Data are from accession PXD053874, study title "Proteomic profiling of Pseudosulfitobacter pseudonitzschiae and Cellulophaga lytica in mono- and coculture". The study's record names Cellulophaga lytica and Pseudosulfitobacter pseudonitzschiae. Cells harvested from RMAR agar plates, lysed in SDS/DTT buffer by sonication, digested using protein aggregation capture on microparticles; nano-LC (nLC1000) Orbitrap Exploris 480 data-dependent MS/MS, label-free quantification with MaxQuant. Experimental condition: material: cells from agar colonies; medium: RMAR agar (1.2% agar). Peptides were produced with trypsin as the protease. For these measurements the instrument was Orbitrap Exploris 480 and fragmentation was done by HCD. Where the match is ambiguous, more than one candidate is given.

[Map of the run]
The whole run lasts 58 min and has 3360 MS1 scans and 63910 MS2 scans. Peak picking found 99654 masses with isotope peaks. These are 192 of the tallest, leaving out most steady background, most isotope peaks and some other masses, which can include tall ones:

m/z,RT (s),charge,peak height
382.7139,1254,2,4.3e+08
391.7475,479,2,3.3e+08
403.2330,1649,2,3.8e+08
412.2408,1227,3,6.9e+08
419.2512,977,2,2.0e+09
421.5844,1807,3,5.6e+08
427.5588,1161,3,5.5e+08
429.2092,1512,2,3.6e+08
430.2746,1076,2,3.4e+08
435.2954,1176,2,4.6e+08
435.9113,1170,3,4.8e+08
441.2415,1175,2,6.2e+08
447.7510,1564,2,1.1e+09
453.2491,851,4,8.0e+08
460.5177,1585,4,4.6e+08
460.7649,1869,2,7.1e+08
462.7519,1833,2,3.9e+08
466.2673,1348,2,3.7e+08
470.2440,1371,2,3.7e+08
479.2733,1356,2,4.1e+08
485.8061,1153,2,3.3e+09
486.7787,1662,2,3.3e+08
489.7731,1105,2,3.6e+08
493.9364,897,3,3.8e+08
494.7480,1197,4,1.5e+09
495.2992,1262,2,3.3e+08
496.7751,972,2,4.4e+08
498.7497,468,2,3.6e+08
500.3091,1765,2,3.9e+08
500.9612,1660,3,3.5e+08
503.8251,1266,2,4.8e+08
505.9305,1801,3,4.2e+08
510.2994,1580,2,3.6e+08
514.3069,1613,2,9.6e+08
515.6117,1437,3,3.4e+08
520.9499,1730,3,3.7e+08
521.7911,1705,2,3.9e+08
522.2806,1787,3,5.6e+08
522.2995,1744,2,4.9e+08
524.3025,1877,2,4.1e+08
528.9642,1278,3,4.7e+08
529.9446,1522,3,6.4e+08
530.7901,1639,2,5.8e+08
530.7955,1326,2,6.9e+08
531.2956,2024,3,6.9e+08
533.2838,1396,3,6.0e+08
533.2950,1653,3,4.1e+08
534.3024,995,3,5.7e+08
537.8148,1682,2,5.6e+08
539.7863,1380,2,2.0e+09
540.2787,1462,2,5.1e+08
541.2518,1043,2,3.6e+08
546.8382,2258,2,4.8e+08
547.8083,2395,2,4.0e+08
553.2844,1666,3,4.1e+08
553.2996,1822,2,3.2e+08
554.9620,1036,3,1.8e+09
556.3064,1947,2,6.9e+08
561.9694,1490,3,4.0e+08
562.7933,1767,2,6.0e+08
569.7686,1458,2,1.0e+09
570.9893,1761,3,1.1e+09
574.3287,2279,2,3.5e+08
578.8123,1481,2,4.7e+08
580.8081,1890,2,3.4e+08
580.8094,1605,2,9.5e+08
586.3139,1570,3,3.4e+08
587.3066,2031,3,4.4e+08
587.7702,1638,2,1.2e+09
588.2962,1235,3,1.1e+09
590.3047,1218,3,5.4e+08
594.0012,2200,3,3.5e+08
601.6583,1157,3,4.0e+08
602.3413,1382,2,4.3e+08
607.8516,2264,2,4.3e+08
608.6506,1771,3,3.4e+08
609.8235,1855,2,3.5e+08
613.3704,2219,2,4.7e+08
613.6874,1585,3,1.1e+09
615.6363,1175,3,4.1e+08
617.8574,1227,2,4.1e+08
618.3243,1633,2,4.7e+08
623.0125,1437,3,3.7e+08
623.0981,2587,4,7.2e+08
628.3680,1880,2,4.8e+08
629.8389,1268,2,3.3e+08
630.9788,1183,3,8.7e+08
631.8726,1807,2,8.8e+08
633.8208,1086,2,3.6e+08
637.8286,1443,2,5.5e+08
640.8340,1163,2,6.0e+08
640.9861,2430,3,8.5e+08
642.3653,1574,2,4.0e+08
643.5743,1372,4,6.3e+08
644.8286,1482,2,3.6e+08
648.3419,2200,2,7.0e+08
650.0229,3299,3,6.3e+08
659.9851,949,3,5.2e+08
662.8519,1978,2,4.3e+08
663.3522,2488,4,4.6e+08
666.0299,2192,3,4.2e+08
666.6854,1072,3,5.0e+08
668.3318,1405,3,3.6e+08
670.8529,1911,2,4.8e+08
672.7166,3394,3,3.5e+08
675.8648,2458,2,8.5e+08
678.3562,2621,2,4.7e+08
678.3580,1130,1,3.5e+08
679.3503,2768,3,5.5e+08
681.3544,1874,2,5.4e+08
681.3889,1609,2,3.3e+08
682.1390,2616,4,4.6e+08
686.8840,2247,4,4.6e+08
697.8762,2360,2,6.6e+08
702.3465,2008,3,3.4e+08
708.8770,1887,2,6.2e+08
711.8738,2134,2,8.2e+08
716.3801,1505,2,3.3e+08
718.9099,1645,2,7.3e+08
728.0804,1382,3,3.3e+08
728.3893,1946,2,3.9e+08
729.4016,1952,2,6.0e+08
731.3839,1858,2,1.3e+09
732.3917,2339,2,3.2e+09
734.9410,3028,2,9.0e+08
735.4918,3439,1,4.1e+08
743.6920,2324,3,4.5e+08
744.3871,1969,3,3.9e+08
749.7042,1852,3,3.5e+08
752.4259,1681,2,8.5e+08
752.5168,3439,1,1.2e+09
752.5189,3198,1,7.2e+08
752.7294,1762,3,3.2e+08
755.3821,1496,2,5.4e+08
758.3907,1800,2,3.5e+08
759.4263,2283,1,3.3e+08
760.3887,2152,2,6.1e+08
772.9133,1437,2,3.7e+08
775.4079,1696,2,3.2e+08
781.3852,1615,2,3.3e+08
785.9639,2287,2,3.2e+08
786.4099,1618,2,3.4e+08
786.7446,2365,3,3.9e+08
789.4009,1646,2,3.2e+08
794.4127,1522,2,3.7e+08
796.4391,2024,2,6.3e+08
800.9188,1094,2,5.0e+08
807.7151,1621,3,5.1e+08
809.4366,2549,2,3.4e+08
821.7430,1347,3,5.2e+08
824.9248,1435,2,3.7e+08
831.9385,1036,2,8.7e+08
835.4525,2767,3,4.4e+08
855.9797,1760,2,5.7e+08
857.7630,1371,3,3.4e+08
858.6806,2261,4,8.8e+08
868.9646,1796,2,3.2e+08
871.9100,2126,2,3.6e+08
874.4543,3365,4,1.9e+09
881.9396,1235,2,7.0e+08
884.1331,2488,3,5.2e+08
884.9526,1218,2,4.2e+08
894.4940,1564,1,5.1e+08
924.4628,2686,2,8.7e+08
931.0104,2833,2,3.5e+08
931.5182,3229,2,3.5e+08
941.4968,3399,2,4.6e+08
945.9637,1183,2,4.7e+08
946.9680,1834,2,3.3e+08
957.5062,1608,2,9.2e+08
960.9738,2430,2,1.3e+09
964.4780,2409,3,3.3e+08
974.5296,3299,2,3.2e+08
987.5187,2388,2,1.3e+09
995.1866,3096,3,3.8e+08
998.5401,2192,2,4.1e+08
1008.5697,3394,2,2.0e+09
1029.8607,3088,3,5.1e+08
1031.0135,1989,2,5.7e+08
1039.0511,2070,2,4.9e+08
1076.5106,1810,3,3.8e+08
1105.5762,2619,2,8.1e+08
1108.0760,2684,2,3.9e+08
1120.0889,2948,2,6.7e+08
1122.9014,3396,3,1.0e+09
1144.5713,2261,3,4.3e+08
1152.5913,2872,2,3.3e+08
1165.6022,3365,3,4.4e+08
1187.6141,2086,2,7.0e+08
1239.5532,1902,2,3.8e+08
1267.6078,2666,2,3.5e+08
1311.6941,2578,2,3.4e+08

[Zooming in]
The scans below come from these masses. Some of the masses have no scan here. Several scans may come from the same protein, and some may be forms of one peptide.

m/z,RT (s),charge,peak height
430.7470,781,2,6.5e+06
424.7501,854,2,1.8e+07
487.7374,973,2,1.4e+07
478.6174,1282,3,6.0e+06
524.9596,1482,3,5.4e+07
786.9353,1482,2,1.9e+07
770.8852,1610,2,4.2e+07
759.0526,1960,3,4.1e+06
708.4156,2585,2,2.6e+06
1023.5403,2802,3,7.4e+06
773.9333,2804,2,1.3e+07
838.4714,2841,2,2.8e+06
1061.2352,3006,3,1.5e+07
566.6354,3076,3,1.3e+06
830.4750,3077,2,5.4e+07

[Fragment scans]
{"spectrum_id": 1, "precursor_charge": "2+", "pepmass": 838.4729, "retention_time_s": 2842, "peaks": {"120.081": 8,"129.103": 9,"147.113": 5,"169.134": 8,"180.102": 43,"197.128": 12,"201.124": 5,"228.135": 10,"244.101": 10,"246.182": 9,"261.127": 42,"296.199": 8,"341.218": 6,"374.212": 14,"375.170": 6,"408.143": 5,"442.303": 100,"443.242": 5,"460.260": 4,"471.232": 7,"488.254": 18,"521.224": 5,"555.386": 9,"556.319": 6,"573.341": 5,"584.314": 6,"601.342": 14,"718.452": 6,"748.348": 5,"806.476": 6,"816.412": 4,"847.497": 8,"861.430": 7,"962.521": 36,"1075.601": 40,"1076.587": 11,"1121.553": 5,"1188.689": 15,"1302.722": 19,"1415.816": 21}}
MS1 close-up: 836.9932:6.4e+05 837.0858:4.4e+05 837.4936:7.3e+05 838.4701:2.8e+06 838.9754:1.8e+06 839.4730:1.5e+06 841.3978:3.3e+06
Peak labels:
* 147.113 = y1 +K
* 246.182 = y2 +V
* 442.303 = y4 +PV
* 555.386 = y5 +I
* 718.452 = y6 +Y
* 847.497 = y7 +E
* 962.521 = y8 +D
* 1075.601 = y9 +L
* 1188.689 = y10 +L
* 1302.722 = y11 +N
* 1415.816 = y12 +L
* 261.127 = b2 +LM[Oxidation]
* 374.212 = b3 +L
* 488.254 = b4 +N
* 601.342 = b5 +L
* 1121.553 = b9
* 129.103 = y1-H2O
* 197.128 = b2-CH4SO
* 471.232 = b4-NH3
* 584.314 = b5-NH3
* 460.260 = a4
* 573.341 = a5
* 806.476 = precursor-CH4SO^2
* 228.135 = LN internal
* 296.199 = PVV internal
* 341.218 = LNL internal
* 375.170 = M[Oxidation]LN internal
* 408.143 = DEY internal
* 521.224 = LDEY internal
Peptide call: LM[Oxidation]LNLLDEYIPVVK
Chance of being right: 0.99
Protein: Magnesium chelatase subunit Chll (Celly_2532, F0RIK5)

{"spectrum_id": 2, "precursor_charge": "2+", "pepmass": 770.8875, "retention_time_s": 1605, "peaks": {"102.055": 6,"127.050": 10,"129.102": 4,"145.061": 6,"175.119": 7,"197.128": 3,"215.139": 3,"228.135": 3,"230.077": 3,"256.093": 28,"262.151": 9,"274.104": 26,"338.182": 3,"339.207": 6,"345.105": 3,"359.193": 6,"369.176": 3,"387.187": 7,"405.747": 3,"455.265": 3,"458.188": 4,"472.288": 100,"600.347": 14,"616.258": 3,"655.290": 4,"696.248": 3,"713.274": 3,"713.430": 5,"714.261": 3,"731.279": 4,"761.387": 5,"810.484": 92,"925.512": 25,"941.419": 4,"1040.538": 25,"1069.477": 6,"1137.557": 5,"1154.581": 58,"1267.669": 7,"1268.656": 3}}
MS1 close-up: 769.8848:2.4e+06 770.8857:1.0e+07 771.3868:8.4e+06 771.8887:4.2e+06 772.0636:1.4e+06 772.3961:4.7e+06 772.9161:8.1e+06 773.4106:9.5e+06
Peak labels:
* 175.119 = y1 +R
* 262.151 = y2 +S
* 472.288 = y4 +PI
* 600.347 = y5 +Q
* 713.430 = y6 +L
* 810.484 = y7 +P
* 405.747 = y7^2
* 925.512 = y8 +D
* 1040.538 = y9 +D
* 1154.581 = y10 +N
* 1267.669 = y11 +I
* 145.061 = b2 +GS
* 274.104 = b3 +E
* 387.187 = b4 +I
* 616.258 = b6 +ND
* 731.279 = b7 +D
* 941.419 = b9 +PL
* 1069.477 = b10 +Q
* 455.265 = y4-NH3
* 1137.557 = y10-NH3
* 127.050 = b2-H2O
* 256.093 = b3-H2O
* 369.176 = b4-H2O
* 713.274 = b7-H2O
* 714.261 = b7-NH3
* 359.193 = a4
* 228.135 = IN internal
* 230.077 = ND internal
* 345.105 = NDD internal
* 458.188 = INDD internal
* 102.055 = immonium E
Peptide call: GSEINDDPLQPISR
Chance of being right: 0.99
Protein: Magnesium chelatase subunit Chll (Celly_2532, F0RIK5)

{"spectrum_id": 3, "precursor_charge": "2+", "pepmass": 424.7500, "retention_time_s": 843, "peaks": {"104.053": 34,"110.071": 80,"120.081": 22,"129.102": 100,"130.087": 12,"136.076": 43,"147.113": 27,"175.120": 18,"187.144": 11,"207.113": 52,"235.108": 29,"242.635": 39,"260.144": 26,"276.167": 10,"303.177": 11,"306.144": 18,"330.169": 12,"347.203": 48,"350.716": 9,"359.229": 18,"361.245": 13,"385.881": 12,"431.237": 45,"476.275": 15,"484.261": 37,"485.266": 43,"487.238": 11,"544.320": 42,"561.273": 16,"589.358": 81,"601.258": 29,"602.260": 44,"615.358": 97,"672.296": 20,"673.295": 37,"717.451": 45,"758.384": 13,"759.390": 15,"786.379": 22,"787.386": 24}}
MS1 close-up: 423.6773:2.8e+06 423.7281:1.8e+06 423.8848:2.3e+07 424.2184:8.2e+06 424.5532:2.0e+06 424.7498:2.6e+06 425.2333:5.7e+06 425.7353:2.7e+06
Peak labels:
* 147.113 = y1 +K
* 361.245 = y3 +TI
* 476.275 = y4 +D
* 589.358 = y5 +I
* 717.451 = y6 +K
* 359.229 = y6^2
* 260.144 = b2 +MK
* 129.102 = y1-H2O
* 130.087 = y1-NH3
* 350.716 = y6-NH3^2
* 330.169 = IDT internal
* 104.053 = immonium M
Peptide call: MKIDTIK
Chance of being right: 0.99
Protein: Magnesium chelatase subunit Chll (Celly_2532, F0RIK5)
Another precursor seems to contribute: AYAIQAGR, charge 2, m/z 425.23; its peaks: y1 175.120, b2 235.108, y3 303.177, b3 306.144, y4 431.237, y5 544.320, y6 615.358

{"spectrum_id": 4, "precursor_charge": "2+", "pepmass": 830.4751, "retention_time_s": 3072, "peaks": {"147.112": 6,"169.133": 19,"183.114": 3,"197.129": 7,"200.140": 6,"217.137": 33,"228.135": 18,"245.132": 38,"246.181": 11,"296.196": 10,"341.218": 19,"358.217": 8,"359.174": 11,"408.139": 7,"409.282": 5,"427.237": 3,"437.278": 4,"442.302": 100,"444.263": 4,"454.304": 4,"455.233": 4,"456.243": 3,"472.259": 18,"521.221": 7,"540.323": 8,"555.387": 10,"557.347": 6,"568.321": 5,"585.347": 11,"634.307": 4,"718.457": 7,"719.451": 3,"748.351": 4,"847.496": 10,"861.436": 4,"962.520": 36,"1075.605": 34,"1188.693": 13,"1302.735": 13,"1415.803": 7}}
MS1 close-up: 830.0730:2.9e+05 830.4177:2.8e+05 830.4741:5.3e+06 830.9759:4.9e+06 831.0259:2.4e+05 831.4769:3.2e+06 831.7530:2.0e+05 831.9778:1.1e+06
Compared with scan 1, this peptide measures about 16.00 Da lighter. Recurring here: scan 1's y5, y6, y7, y8, y9, y10, y11 and y12. Shifted by that mass: scan 1's b2 to 245.132, b3 to 358.217, b4 to 472.259, b5 to 585.347.
Peak labels:
* 147.112 = y1 +K
* 246.181 = y2 +V
* 442.302 = y4 +PV
* 555.387 = y5 +I
* 718.457 = y6 +Y
* 847.496 = y7 +E
* 962.520 = y8 +D
* 1075.605 = y9 +L
* 1188.693 = y10 +L
* 1302.735 = y11 +N
* 1415.803 = y12 +L
* 245.132 = b2 +LM
* 358.217 = b3 +L
* 472.259 = b4 +N
* 585.347 = b5 +L
* 455.233 = b4-NH3
* 568.321 = b5-NH3
* 217.137 = a2
* 444.263 = a4
* 557.347 = a5
* 169.133 = PV-CO internal
* 197.129 = PV internal
* 200.140 = LN-CO internal
* 228.135 = LN internal
* 296.196 = PVV internal
* 341.218 = LNL internal
* 359.174 = MLN internal
* 408.139 = DEY internal
* 409.282 = IPVV internal
* 454.304 = LNLL internal
* 456.243 = NLLD internal
* 521.221 = LDEY internal
Peptide call: LMLNLLDEYIPVVK
Chance of being right: 0.99
Protein: Magnesium chelatase subunit Chll (Celly_2532, F0RIK5)

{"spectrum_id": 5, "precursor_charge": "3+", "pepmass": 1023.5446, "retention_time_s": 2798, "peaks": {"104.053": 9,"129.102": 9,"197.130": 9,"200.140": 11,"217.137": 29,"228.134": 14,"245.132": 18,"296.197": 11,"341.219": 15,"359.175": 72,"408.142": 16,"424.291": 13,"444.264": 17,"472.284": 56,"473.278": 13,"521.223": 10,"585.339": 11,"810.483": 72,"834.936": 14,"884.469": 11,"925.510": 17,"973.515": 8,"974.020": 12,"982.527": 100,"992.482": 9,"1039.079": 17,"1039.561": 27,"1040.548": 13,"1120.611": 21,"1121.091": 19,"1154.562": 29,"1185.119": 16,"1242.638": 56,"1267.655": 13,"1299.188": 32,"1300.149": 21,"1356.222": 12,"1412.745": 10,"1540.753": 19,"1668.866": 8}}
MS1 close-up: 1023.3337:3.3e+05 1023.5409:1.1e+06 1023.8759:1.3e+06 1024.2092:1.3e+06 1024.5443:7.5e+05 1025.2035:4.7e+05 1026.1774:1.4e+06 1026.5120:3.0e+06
Against scan 2, this peptide measures about 1527.85 Da heavier. Shared peaks include scan 2's y4, y7, y8, y9, y10 and y11.
Peak labels:
* 472.284 = y4
* 810.483 = y7 +PLQ
* 925.510 = y8 +D
* 1040.548 = y9 +D
* 1154.562 = y10 +N
* 1267.655 = y11 +I
* 1540.753 = y14 +GSE
* 1668.866 = y15 +K
* 834.936 = y15^2
* 884.469 = y16^2 +V
* 982.527 = y18^2 +PV
* 1039.079 = y19^2 +I
* 1120.611 = y20^2 +Y
* 1185.119 = y21^2 +E
* 1242.638 = y22^2 +D
* 1412.745 = y25^2 +NLL
* 245.132 = b2 +ML
* 359.175 = b3 +N
* 585.339 = b5 +LL
* 992.482 = b8 +DEY
* 1299.188 = b23^2
* 228.134 = y4-NH3^2
* 973.515 = y18-H2O^2
* 974.020 = y18-NH3^2
* 217.137 = a2
* 197.130 = PV internal
* 296.197 = PVV internal
* 341.219 = LNL internal
* 408.142 = DEY internal
* 424.291 = PVVK internal
* 473.278 = YIPV internal
* 521.223 = LDEY internal
* 104.053 = immonium M
Peptide call: MLNLLDEYIPVVKGSEINDDPLQPISR
Chance of being right: 0.99
Protein: Magnesium chelatase subunit Chll (Celly_2532, F0RIK5)

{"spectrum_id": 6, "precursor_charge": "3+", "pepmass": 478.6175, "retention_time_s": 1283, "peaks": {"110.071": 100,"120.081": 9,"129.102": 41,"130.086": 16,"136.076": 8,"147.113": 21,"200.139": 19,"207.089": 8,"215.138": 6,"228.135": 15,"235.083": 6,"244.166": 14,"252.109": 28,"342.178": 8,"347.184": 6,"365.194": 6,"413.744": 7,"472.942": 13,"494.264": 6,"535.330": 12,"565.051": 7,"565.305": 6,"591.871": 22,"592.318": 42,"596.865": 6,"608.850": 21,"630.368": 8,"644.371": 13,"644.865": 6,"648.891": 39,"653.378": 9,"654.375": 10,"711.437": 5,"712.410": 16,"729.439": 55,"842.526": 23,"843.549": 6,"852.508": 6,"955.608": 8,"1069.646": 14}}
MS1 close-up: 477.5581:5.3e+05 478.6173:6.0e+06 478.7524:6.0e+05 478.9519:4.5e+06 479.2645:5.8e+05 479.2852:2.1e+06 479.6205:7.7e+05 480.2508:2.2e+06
Peak labels:
* 147.113 = y1 +K
* 729.439 = y7
* 842.526 = y8 +L
* 955.608 = y9 +L
* 1069.646 = y10 +N
* 535.330 = y10^2
* 591.871 = y11^2 +I
* 648.891 = y12^2 +N
* 252.109 = b2 +HN
* 365.194 = b3 +I
* 592.318 = b5 +NL
* 608.850 = b11^2
* 644.371 = b12^2 +A
* 129.102 = y1-H2O
* 130.086 = y1-NH3
* 200.139 = y2-H2O
* 712.410 = y7-NH3
* 235.083 = b2-NH3
* 347.184 = b3-H2O
* 472.942 = precursor-NH3^3
* 228.135 = NI internal
* 342.178 = NIN internal
* 110.071 = immonium H
Peptide call: HNINLLGLRGQAK
Chance of being right: 0.99
Protein: Magnesium chelatase subunit Chll (Celly_2532, F0RIK5)

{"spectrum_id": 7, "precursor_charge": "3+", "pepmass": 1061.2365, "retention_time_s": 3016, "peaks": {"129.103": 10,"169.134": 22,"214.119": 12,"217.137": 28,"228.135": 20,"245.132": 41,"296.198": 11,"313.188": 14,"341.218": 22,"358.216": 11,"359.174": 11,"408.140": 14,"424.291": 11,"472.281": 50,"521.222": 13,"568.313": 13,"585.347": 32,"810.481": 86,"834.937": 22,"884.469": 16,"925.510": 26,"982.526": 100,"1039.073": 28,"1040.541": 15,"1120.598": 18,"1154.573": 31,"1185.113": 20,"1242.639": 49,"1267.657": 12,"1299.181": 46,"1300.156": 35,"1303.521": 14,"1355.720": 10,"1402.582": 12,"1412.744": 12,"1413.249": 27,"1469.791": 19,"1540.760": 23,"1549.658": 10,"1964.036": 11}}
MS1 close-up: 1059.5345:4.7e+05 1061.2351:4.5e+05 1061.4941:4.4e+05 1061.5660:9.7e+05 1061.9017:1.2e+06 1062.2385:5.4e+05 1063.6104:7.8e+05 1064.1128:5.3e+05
Against scan 5, this peptide measures about 113.08 Da heavier. Recurring here: that scan's y15^2, y16^2, y18^2, y19^2, y20^2, y21^2, y22^2 and y25^2. Shifted by that mass, divided by the ion's charge: scan 5's b2 to 358.216 (b3 here), b23^2 to 1355.720 (b24^2 here).
Peak labels:
* 472.281 = y4
* 810.481 = y7 +PLQ
* 925.510 = y8 +D
* 1040.541 = y9 +D
* 1154.573 = y10 +N
* 1267.657 = y11 +I
* 1540.760 = y14 +GSE
* 834.937 = y15^2 +K
* 884.469 = y16^2 +V
* 1964.036 = y18 +PV
* 982.526 = y18^2
* 1039.073 = y19^2 +I
* 1120.598 = y20^2 +Y
* 1185.113 = y21^2 +E
* 1242.639 = y22^2 +D
* 1299.181 = y23^2 +L
* 1412.744 = y25^2 +NL
* 245.132 = b2 +LM
* 358.216 = b3 +L
* 585.347 = b5 +NL
* 1355.720 = b24^2
* 228.135 = y4-NH3^2
* 568.313 = b5-NH3
* 217.137 = a2
* 296.198 = PVV internal
* 341.218 = LNL internal
* 359.174 = MLN internal
* 408.140 = DEY internal
* 424.291 = PVVK internal
* 521.222 = LDEY internal
* 1413.249 = y25^2 M+1
Peptide call: LMLNLLDEYIPVVKGSEINDDPLQPISR
Chance of being right: 0.99
Protein: Magnesium chelatase subunit Chll (Celly_2532, F0RIK5)

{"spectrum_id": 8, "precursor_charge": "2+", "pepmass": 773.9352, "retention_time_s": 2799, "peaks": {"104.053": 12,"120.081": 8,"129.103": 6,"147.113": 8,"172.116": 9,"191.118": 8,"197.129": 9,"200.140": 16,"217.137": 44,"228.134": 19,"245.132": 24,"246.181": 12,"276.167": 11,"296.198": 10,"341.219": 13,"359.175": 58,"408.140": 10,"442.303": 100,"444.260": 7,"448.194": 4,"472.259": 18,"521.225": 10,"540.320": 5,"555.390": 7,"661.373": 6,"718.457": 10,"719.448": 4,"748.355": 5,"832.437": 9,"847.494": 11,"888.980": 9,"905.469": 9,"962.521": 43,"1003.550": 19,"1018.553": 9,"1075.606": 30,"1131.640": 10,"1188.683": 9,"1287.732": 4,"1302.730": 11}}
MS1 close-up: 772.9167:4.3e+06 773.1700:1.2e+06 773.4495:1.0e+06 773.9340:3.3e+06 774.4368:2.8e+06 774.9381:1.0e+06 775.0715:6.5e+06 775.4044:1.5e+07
Compared with scan 4, the neutral mass is about 113.08 Da lighter. The peaks in common include scan 4's y4, y5, y6, y7, y8, y9, y10 and y11. Shifted by that mass: scan 4's b3 to 245.132 (b2 here), b4 to 359.175 (b3 here), b5 to 472.259 (b4 here).
Peak labels:
* 147.113 = y1 +K
* 246.181 = y2 +V
* 442.303 = y4 +PV
* 555.390 = y5 +I
* 718.457 = y6 +Y
* 847.494 = y7 +E
* 962.521 = y8 +D
* 1075.606 = y9 +L
* 1188.683 = y10 +L
* 1302.730 = y11 +N
* 245.132 = b2 +ML
* 359.175 = b3 +N
* 472.259 = b4 +L
* 129.103 = y1-H2O
* 217.137 = a2
* 197.129 = PV internal
* 200.140 = LN-CO internal
* 228.134 = LN internal
* 296.198 = PVV internal
* 341.219 = LNL internal
* 408.140 = DEY internal
* 521.225 = LDEY internal
* 104.053 = immonium M
Peptide call: MLNLLDEYIPVVK
Chance of being right: 0.99
Protein: Magnesium chelatase subunit Chll (Celly_2532, F0RIK5)

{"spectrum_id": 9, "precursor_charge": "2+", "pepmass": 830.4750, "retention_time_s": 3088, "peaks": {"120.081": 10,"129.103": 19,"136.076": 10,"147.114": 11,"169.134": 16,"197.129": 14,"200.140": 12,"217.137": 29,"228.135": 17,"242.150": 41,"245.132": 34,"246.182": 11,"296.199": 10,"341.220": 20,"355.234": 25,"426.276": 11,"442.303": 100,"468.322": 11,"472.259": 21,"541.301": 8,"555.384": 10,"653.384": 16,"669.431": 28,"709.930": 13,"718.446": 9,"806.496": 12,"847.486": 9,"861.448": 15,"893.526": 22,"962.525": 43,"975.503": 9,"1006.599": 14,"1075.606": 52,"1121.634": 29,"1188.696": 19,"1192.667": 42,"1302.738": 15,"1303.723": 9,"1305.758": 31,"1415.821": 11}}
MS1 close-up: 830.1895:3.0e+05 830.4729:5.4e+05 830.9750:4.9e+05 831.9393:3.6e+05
Same precursor as scan 4 and at about the same time. The peaks in common include scan 4's y5, y6, y7, y8, y9, y10, y11 and y12.
Peak labels:
* 147.114 = y1 +K
* 246.182 = y2 +V
* 442.303 = y4 +PV
* 555.384 = y5 +I
* 718.446 = y6 +Y
* 847.486 = y7 +E
* 962.525 = y8 +D
* 1075.606 = y9 +L
* 1188.696 = y10 +L
* 1302.738 = y11 +N
* 1415.821 = y12 +L
* 245.132 = b2 +LM
* 472.259 = b4 +LN
* 129.103 = y1-H2O
* 217.137 = a2
* 169.134 = PV-CO internal
* 197.129 = PV internal
* 200.140 = LN-CO internal
* 228.135 = LN internal
* 296.199 = PVV internal
* 341.220 = LNL internal
* 136.076 = immonium Y
Peptide call: LMLNLLDEYIPVVK
Chance of being right: 0.99
Protein: Magnesium chelatase subunit Chll (Celly_2532, F0RIK5)

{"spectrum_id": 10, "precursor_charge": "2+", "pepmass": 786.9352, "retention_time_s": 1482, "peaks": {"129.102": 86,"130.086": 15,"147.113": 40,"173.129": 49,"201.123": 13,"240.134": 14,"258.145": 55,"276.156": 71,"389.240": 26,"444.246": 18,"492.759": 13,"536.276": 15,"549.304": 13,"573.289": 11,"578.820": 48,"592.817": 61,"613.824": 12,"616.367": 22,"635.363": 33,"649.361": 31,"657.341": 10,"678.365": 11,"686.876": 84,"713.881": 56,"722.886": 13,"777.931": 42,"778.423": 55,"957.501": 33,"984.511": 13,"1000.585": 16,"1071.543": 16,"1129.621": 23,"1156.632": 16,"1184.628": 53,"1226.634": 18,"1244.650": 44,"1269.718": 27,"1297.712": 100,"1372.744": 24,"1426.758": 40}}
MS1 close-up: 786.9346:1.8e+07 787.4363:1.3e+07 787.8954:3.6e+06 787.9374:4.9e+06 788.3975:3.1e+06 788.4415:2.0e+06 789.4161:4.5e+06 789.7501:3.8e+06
Peak labels:
* 147.113 = y1 +K
* 276.156 = y2 +E
* 389.240 = y3 +I
* 616.367 = y5 +NL
* 1000.585 = y8 +LRD
* 1129.621 = y9 +E
* 1244.650 = y10 +D
* 1372.744 = y11 +K
* 686.876 = y11^2
* 201.123 = b2 +SI
* 444.246 = b4 +KD
* 573.289 = b5 +E
* 957.501 = b8 +LRD
* 1071.543 = b9 +N
* 536.276 = b9^2
* 1184.628 = b10 +L
* 592.817 = b10^2
* 1297.712 = b11 +I
* 649.361 = b11^2
* 1426.758 = b12 +E
* 713.881 = b12^2
* 129.102 = y1-H2O
* 130.086 = y1-NH3
* 258.145 = y2-H2O
* 1226.634 = y10-H2O
* 613.824 = y10-H2O^2
* 678.365 = y11-NH3^2
* 173.129 = a2
* 1156.632 = a10
* 1269.718 = a11
* 777.931 = precursor-H2O^2
* 778.423 = precursor-NH3^2
Peptide call: SIKDELRDNLIEK
Chance of being right: 0.99
Protein: Magnesium chelatase subunit Chll (Celly_2532, F0RIK5)

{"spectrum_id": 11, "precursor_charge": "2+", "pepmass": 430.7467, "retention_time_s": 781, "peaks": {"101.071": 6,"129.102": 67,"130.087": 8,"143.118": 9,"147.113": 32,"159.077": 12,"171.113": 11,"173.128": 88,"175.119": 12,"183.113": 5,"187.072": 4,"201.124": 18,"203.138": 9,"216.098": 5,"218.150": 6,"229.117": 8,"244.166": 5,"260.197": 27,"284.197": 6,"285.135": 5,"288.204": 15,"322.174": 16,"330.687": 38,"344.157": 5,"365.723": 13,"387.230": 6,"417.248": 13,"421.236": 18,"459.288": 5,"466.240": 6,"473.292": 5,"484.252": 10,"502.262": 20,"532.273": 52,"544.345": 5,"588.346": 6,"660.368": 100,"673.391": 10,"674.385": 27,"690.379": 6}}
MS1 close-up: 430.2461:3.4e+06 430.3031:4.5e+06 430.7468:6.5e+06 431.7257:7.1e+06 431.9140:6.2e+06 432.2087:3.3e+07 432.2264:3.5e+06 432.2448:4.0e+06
Compared with scan 10, the neutral mass is about 712.38 Da lighter. The peaks in common include that scan's b2. Moved by the same mass, divided by the ion's charge: that scan's y8 to 288.204 (y2 here), y9 to 417.248 (y3 here), y10 to 532.273 (y4 here), y11 to 660.368 (y5 here), y11^2 to 330.687 (y5^2 here).
Peak labels:
* 175.119 = y1 +R
* 288.204 = y2 +L
* 417.248 = y3 +E
* 532.273 = y4 +D
* 660.368 = y5 +K
* 330.687 = y5^2
* 387.230 = y6^2 +I
* 201.124 = b2 +SI
* 322.174 = y5-NH3^2
* 183.113 = b2-H2O
* 173.128 = a2
Peptide call: SIKDELR
Chance of being right: 0.99
Protein: Magnesium chelatase subunit Chll (Celly_2532, F0RIK5)

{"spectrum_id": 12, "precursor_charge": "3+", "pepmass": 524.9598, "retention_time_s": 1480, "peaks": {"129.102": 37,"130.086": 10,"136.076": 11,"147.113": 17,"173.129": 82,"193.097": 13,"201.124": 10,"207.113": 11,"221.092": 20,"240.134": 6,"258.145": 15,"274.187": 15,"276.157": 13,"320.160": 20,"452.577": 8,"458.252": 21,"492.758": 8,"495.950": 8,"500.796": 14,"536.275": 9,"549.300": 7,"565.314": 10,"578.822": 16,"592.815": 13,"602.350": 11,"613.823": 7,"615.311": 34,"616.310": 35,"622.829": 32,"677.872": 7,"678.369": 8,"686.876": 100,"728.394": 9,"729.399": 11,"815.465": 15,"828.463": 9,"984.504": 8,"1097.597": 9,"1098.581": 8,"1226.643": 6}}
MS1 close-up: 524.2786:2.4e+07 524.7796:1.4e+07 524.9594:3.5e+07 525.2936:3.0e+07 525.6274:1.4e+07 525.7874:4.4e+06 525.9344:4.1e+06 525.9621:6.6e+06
The same neutral mass as scan 10, at another charge and at about the same time. The peaks in common include that scan's b2, b9^2, b10^2, y1, y2 and y11^2.
Peak labels:
* 147.113 = y1 +K
* 276.157 = y2 +E
* 500.796 = y8^2
* 565.314 = y9^2 +E
* 622.829 = y10^2 +D
* 686.876 = y11^2 +K
* 458.252 = y11^3
* 495.950 = y12^3 +I
* 201.124 = b2 +SI
* 536.275 = b9^2
* 592.815 = b10^2 +L
* 129.102 = y1-H2O
* 130.086 = y1-NH3
* 258.145 = y2-H2O
* 1226.643 = y10-H2O
* 613.823 = y10-H2O^2
* 677.872 = y11-H2O^2
* 678.369 = y11-NH3^2
* 173.129 = a2
Peptide call: SIKDELRDNLIEK
Chance of being right: 0.99
Protein: Magnesium chelatase subunit Chll (Celly_2532, F0RIK5)

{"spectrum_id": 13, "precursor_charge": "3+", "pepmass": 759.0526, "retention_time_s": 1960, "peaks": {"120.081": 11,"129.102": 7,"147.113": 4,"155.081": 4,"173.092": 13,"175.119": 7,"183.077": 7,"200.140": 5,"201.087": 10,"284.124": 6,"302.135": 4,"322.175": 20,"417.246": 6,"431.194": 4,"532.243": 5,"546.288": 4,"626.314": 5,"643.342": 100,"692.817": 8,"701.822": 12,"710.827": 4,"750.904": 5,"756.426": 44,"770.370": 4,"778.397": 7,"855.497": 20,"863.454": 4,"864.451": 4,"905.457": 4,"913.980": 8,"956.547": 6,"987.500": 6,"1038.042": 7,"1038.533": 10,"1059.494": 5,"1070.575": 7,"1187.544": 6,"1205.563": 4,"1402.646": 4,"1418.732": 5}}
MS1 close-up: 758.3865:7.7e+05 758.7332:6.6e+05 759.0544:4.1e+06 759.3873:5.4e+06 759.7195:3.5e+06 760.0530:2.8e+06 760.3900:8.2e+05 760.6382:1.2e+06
Peak labels:
* 175.119 = y1 +R
* 417.246 = y3 +LE
* 546.288 = y4 +E
* 643.342 = y5 +P
* 322.175 = y5^2
* 756.426 = y6 +I
* 855.497 = y7 +V
* 956.547 = y8 +T
* 1070.575 = y9 +N
* 1418.732 = y12 +GYQ
* 778.397 = y13^2 +H
* 863.454 = y15^2 +GI
* 913.980 = y16^2 +T
* 987.500 = y17^2 +F
* 1038.042 = y18^2 +T
* 201.087 = b2 +EA
* 302.135 = b3 +T
* 1205.563 = b11
* 710.827 = b13^2 +NT
* 626.314 = y5-NH3
* 905.457 = y16-NH3^2
* 183.077 = b2-H2O
* 284.124 = b3-H2O
* 431.194 = b4-H2O
* 532.243 = b5-H2O
* 1059.494 = b10-H2O
* 1187.544 = b11-H2O
* 1402.646 = b13-H2O
* 701.822 = b13-H2O^2
* 173.092 = a2
* 120.081 = immonium F
Peptide call: EATFTGIHGYQNTVIPELER
Chance of being right: 0.99
Protein: Magnesium chelatase subunit Chll (Celly_2532, F0RIK5)

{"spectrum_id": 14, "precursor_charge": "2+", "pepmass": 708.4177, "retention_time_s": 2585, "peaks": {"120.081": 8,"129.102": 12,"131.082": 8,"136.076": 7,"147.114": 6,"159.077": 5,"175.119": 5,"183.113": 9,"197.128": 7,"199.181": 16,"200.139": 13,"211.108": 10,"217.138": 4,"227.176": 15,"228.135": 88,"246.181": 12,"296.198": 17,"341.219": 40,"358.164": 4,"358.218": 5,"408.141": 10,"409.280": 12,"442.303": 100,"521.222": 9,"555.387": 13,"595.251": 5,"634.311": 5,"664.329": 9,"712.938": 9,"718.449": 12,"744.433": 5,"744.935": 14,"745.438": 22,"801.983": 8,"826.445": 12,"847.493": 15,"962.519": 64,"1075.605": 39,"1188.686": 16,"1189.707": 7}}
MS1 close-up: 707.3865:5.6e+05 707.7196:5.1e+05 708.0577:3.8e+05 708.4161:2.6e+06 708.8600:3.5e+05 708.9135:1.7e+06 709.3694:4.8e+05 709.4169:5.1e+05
Against scan 8, this peptide measures about 131.04 Da lighter. Recurring here: scan 8's y2, y4, y5, y6, y7, y8, y9 and y10. Moved by the same mass: scan 8's b3 to 228.135 (b2 here), b4 to 341.219 (b3 here).
Peak labels:
* 147.114 = y1 +K
* 246.181 = y2 +V
* 442.303 = y4 +PV
* 555.387 = y5 +I
* 718.449 = y6 +Y
* 847.493 = y7 +E
* 962.519 = y8 +D
* 1075.605 = y9 +L
* 1188.686 = y10 +L
* 228.135 = b2 +LN
* 341.219 = b3 +L
* 129.102 = y1-H2O
* 211.108 = b2-NH3
* 200.139 = a2
* 197.128 = PV internal
* 199.181 = LL-CO internal
* 227.176 = LL internal
* 296.198 = PVV internal
* 358.164 = LDE internal
* 408.141 = DEY internal
* 409.280 = IPVV internal
* 521.222 = LDEY internal
* 136.076 = immonium Y
Peptide call: LNLLDEYIPVVK
Chance of being right: 0.90
Protein: Magnesium chelatase subunit Chll (Celly_2532, F0RIK5)

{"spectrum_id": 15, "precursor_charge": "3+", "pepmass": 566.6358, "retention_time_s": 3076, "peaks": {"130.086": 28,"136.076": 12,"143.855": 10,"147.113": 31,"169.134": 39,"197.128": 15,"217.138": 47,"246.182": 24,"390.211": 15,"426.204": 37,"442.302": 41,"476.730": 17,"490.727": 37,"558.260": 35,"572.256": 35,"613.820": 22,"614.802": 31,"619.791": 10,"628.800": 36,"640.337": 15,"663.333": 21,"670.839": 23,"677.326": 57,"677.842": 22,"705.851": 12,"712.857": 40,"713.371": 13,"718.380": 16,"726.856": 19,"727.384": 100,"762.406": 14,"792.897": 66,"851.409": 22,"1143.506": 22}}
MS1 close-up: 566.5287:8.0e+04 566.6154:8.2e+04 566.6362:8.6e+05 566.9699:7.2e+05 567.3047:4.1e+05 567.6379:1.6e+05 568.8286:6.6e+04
Compared with scan 4, this peptide measures about 37.95 Da heavier. The peaks in common include scan 4's y1, y2 and y4.
Peak labels:
* 147.113 = y1 +K
* 246.182 = y2 +V
* 442.302 = y4 +PV
* 613.820 = y10^2
* 670.839 = y11^2 +N
* 727.384 = y12^2 +L
* 792.897 = y13^2 +M
* 1143.506 = b9
* 130.086 = y1-NH3
* 718.380 = y12-H2O^2
* 217.138 = a2
* 169.134 = PV-CO internal
* 197.128 = PV internal
* 136.076 = immonium Y
Peptide call: LMLNLLDEYIPVVK, carrying a calcium ion in place of two protons (+37.947 Da) at an undetermined site
Chance of being right: 0.90
Protein: Magnesium chelatase subunit Chll (Celly_2532, F0RIK5)

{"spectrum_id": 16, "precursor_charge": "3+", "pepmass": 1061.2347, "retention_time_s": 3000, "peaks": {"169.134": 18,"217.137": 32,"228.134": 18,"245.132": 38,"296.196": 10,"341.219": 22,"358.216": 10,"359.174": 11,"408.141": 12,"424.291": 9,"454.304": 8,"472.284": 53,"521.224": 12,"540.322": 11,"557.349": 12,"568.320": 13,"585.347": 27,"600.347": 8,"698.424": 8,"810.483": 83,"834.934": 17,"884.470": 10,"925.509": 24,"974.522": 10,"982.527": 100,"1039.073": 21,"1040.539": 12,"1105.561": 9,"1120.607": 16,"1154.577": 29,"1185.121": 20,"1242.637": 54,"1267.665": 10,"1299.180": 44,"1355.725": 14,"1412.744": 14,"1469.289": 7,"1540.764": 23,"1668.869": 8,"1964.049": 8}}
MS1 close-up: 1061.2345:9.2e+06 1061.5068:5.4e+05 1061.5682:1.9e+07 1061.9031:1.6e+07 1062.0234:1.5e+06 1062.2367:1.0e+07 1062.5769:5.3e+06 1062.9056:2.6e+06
The same precursor as scan 7 and at about the same time. Shared peaks include scan 7's y18, y18^2, y19^2, y20^2, y21^2, y22^2, y23^2 and y25^2.
Peak labels:
* 472.284 = y4
* 600.347 = y5 +Q
* 810.483 = y7 +PL
* 925.509 = y8 +D
* 1040.539 = y9 +D
* 1154.577 = y10 +N
* 1267.665 = y11 +I
* 1540.764 = y14 +GSE
* 1668.869 = y15 +K
* 834.934 = y15^2
* 884.470 = y16^2 +V
* 1964.049 = y18 +PV
* 982.527 = y18^2
* 1039.073 = y19^2 +I
* 1120.607 = y20^2 +Y
* 1185.121 = y21^2 +E
* 1242.637 = y22^2 +D
* 1299.180 = y23^2 +L
* 1412.744 = y25^2 +NL
* 1469.289 = y26^2 +L
* 245.132 = b2 +LM
* 358.216 = b3 +L
* 585.347 = b5 +NL
* 698.424 = b6 +L
* 1105.561 = b9 +DEY
* 1355.725 = b24^2
* 228.134 = y4-NH3^2
* 568.320 = b5-NH3
* 217.137 = a2
* 557.349 = a5
* 296.196 = PVV internal
* 341.219 = LNL internal
* 359.174 = MLN internal
* 408.141 = DEY internal
* 424.291 = PVVK internal
* 454.304 = LNLL internal
* 521.224 = LDEY internal
Peptide call: LMLNLLDEYIPVVKGSEINDDPLQPISR
Chance of being right: 0.99
Protein: Magnesium chelatase subunit Chll (Celly_2532, F0RIK5)

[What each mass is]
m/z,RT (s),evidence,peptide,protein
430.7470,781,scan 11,SIKDELR,Magnesium chelatase subunit Chll (F0RIK5)
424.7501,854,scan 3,MKIDTIK,Magnesium chelatase subunit Chll (F0RIK5)
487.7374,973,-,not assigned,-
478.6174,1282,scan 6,HNINLLGLRGQAK,Magnesium chelatase subunit Chll (F0RIK5)
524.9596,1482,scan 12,SIKDELRDNLIEK,Magnesium chelatase subunit Chll (F0RIK5)
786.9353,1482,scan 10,SIKDELRDNLIEK,Magnesium chelatase subunit Chll (F0RIK5)
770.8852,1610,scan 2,GSEINDDPLQPISR,Magnesium chelatase subunit Chll (F0RIK5)
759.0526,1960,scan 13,EATFTGIHGYQNTVIPELER,Magnesium chelatase subunit Chll (F0RIK5)
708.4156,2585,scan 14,LNLLDEYIPVVK,Magnesium chelatase subunit Chll (F0RIK5)
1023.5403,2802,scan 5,MLNLLDEYIPVVKGSEINDDPLQPISR,Magnesium chelatase subunit Chll (F0RIK5)
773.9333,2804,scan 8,MLNLLDEYIPVVK,Magnesium chelatase subunit Chll (F0RIK5)
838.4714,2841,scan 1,LM[Oxidation]LNLLDEYIPVVK,Magnesium chelatase subunit Chll (F0RIK5)
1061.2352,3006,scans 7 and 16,LMLNLLDEYIPVVKGSEINDDPLQPISR,Magnesium chelatase subunit Chll (F0RIK5)
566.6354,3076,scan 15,LMLNLLDEYIPVVK + a calcium ion in place of two protons (+37.947 Da) (site open),Magnesium chelatase subunit Chll (F0RIK5)
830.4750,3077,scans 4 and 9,LMLNLLDEYIPVVK,Magnesium chelatase subunit Chll (F0RIK5)

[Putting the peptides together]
- Scans 1, 2, 3, 4, 5, 6, 7, 8, 9, 10, 11, 12, 13, 14, 15 and 16: 11 peptides of Magnesium chelatase subunit Chll (Celly_2532, F0RIK5). These scans cover residues 1-7, 21-33, 38-57, 63-75 and 81-108 of its 488 residues.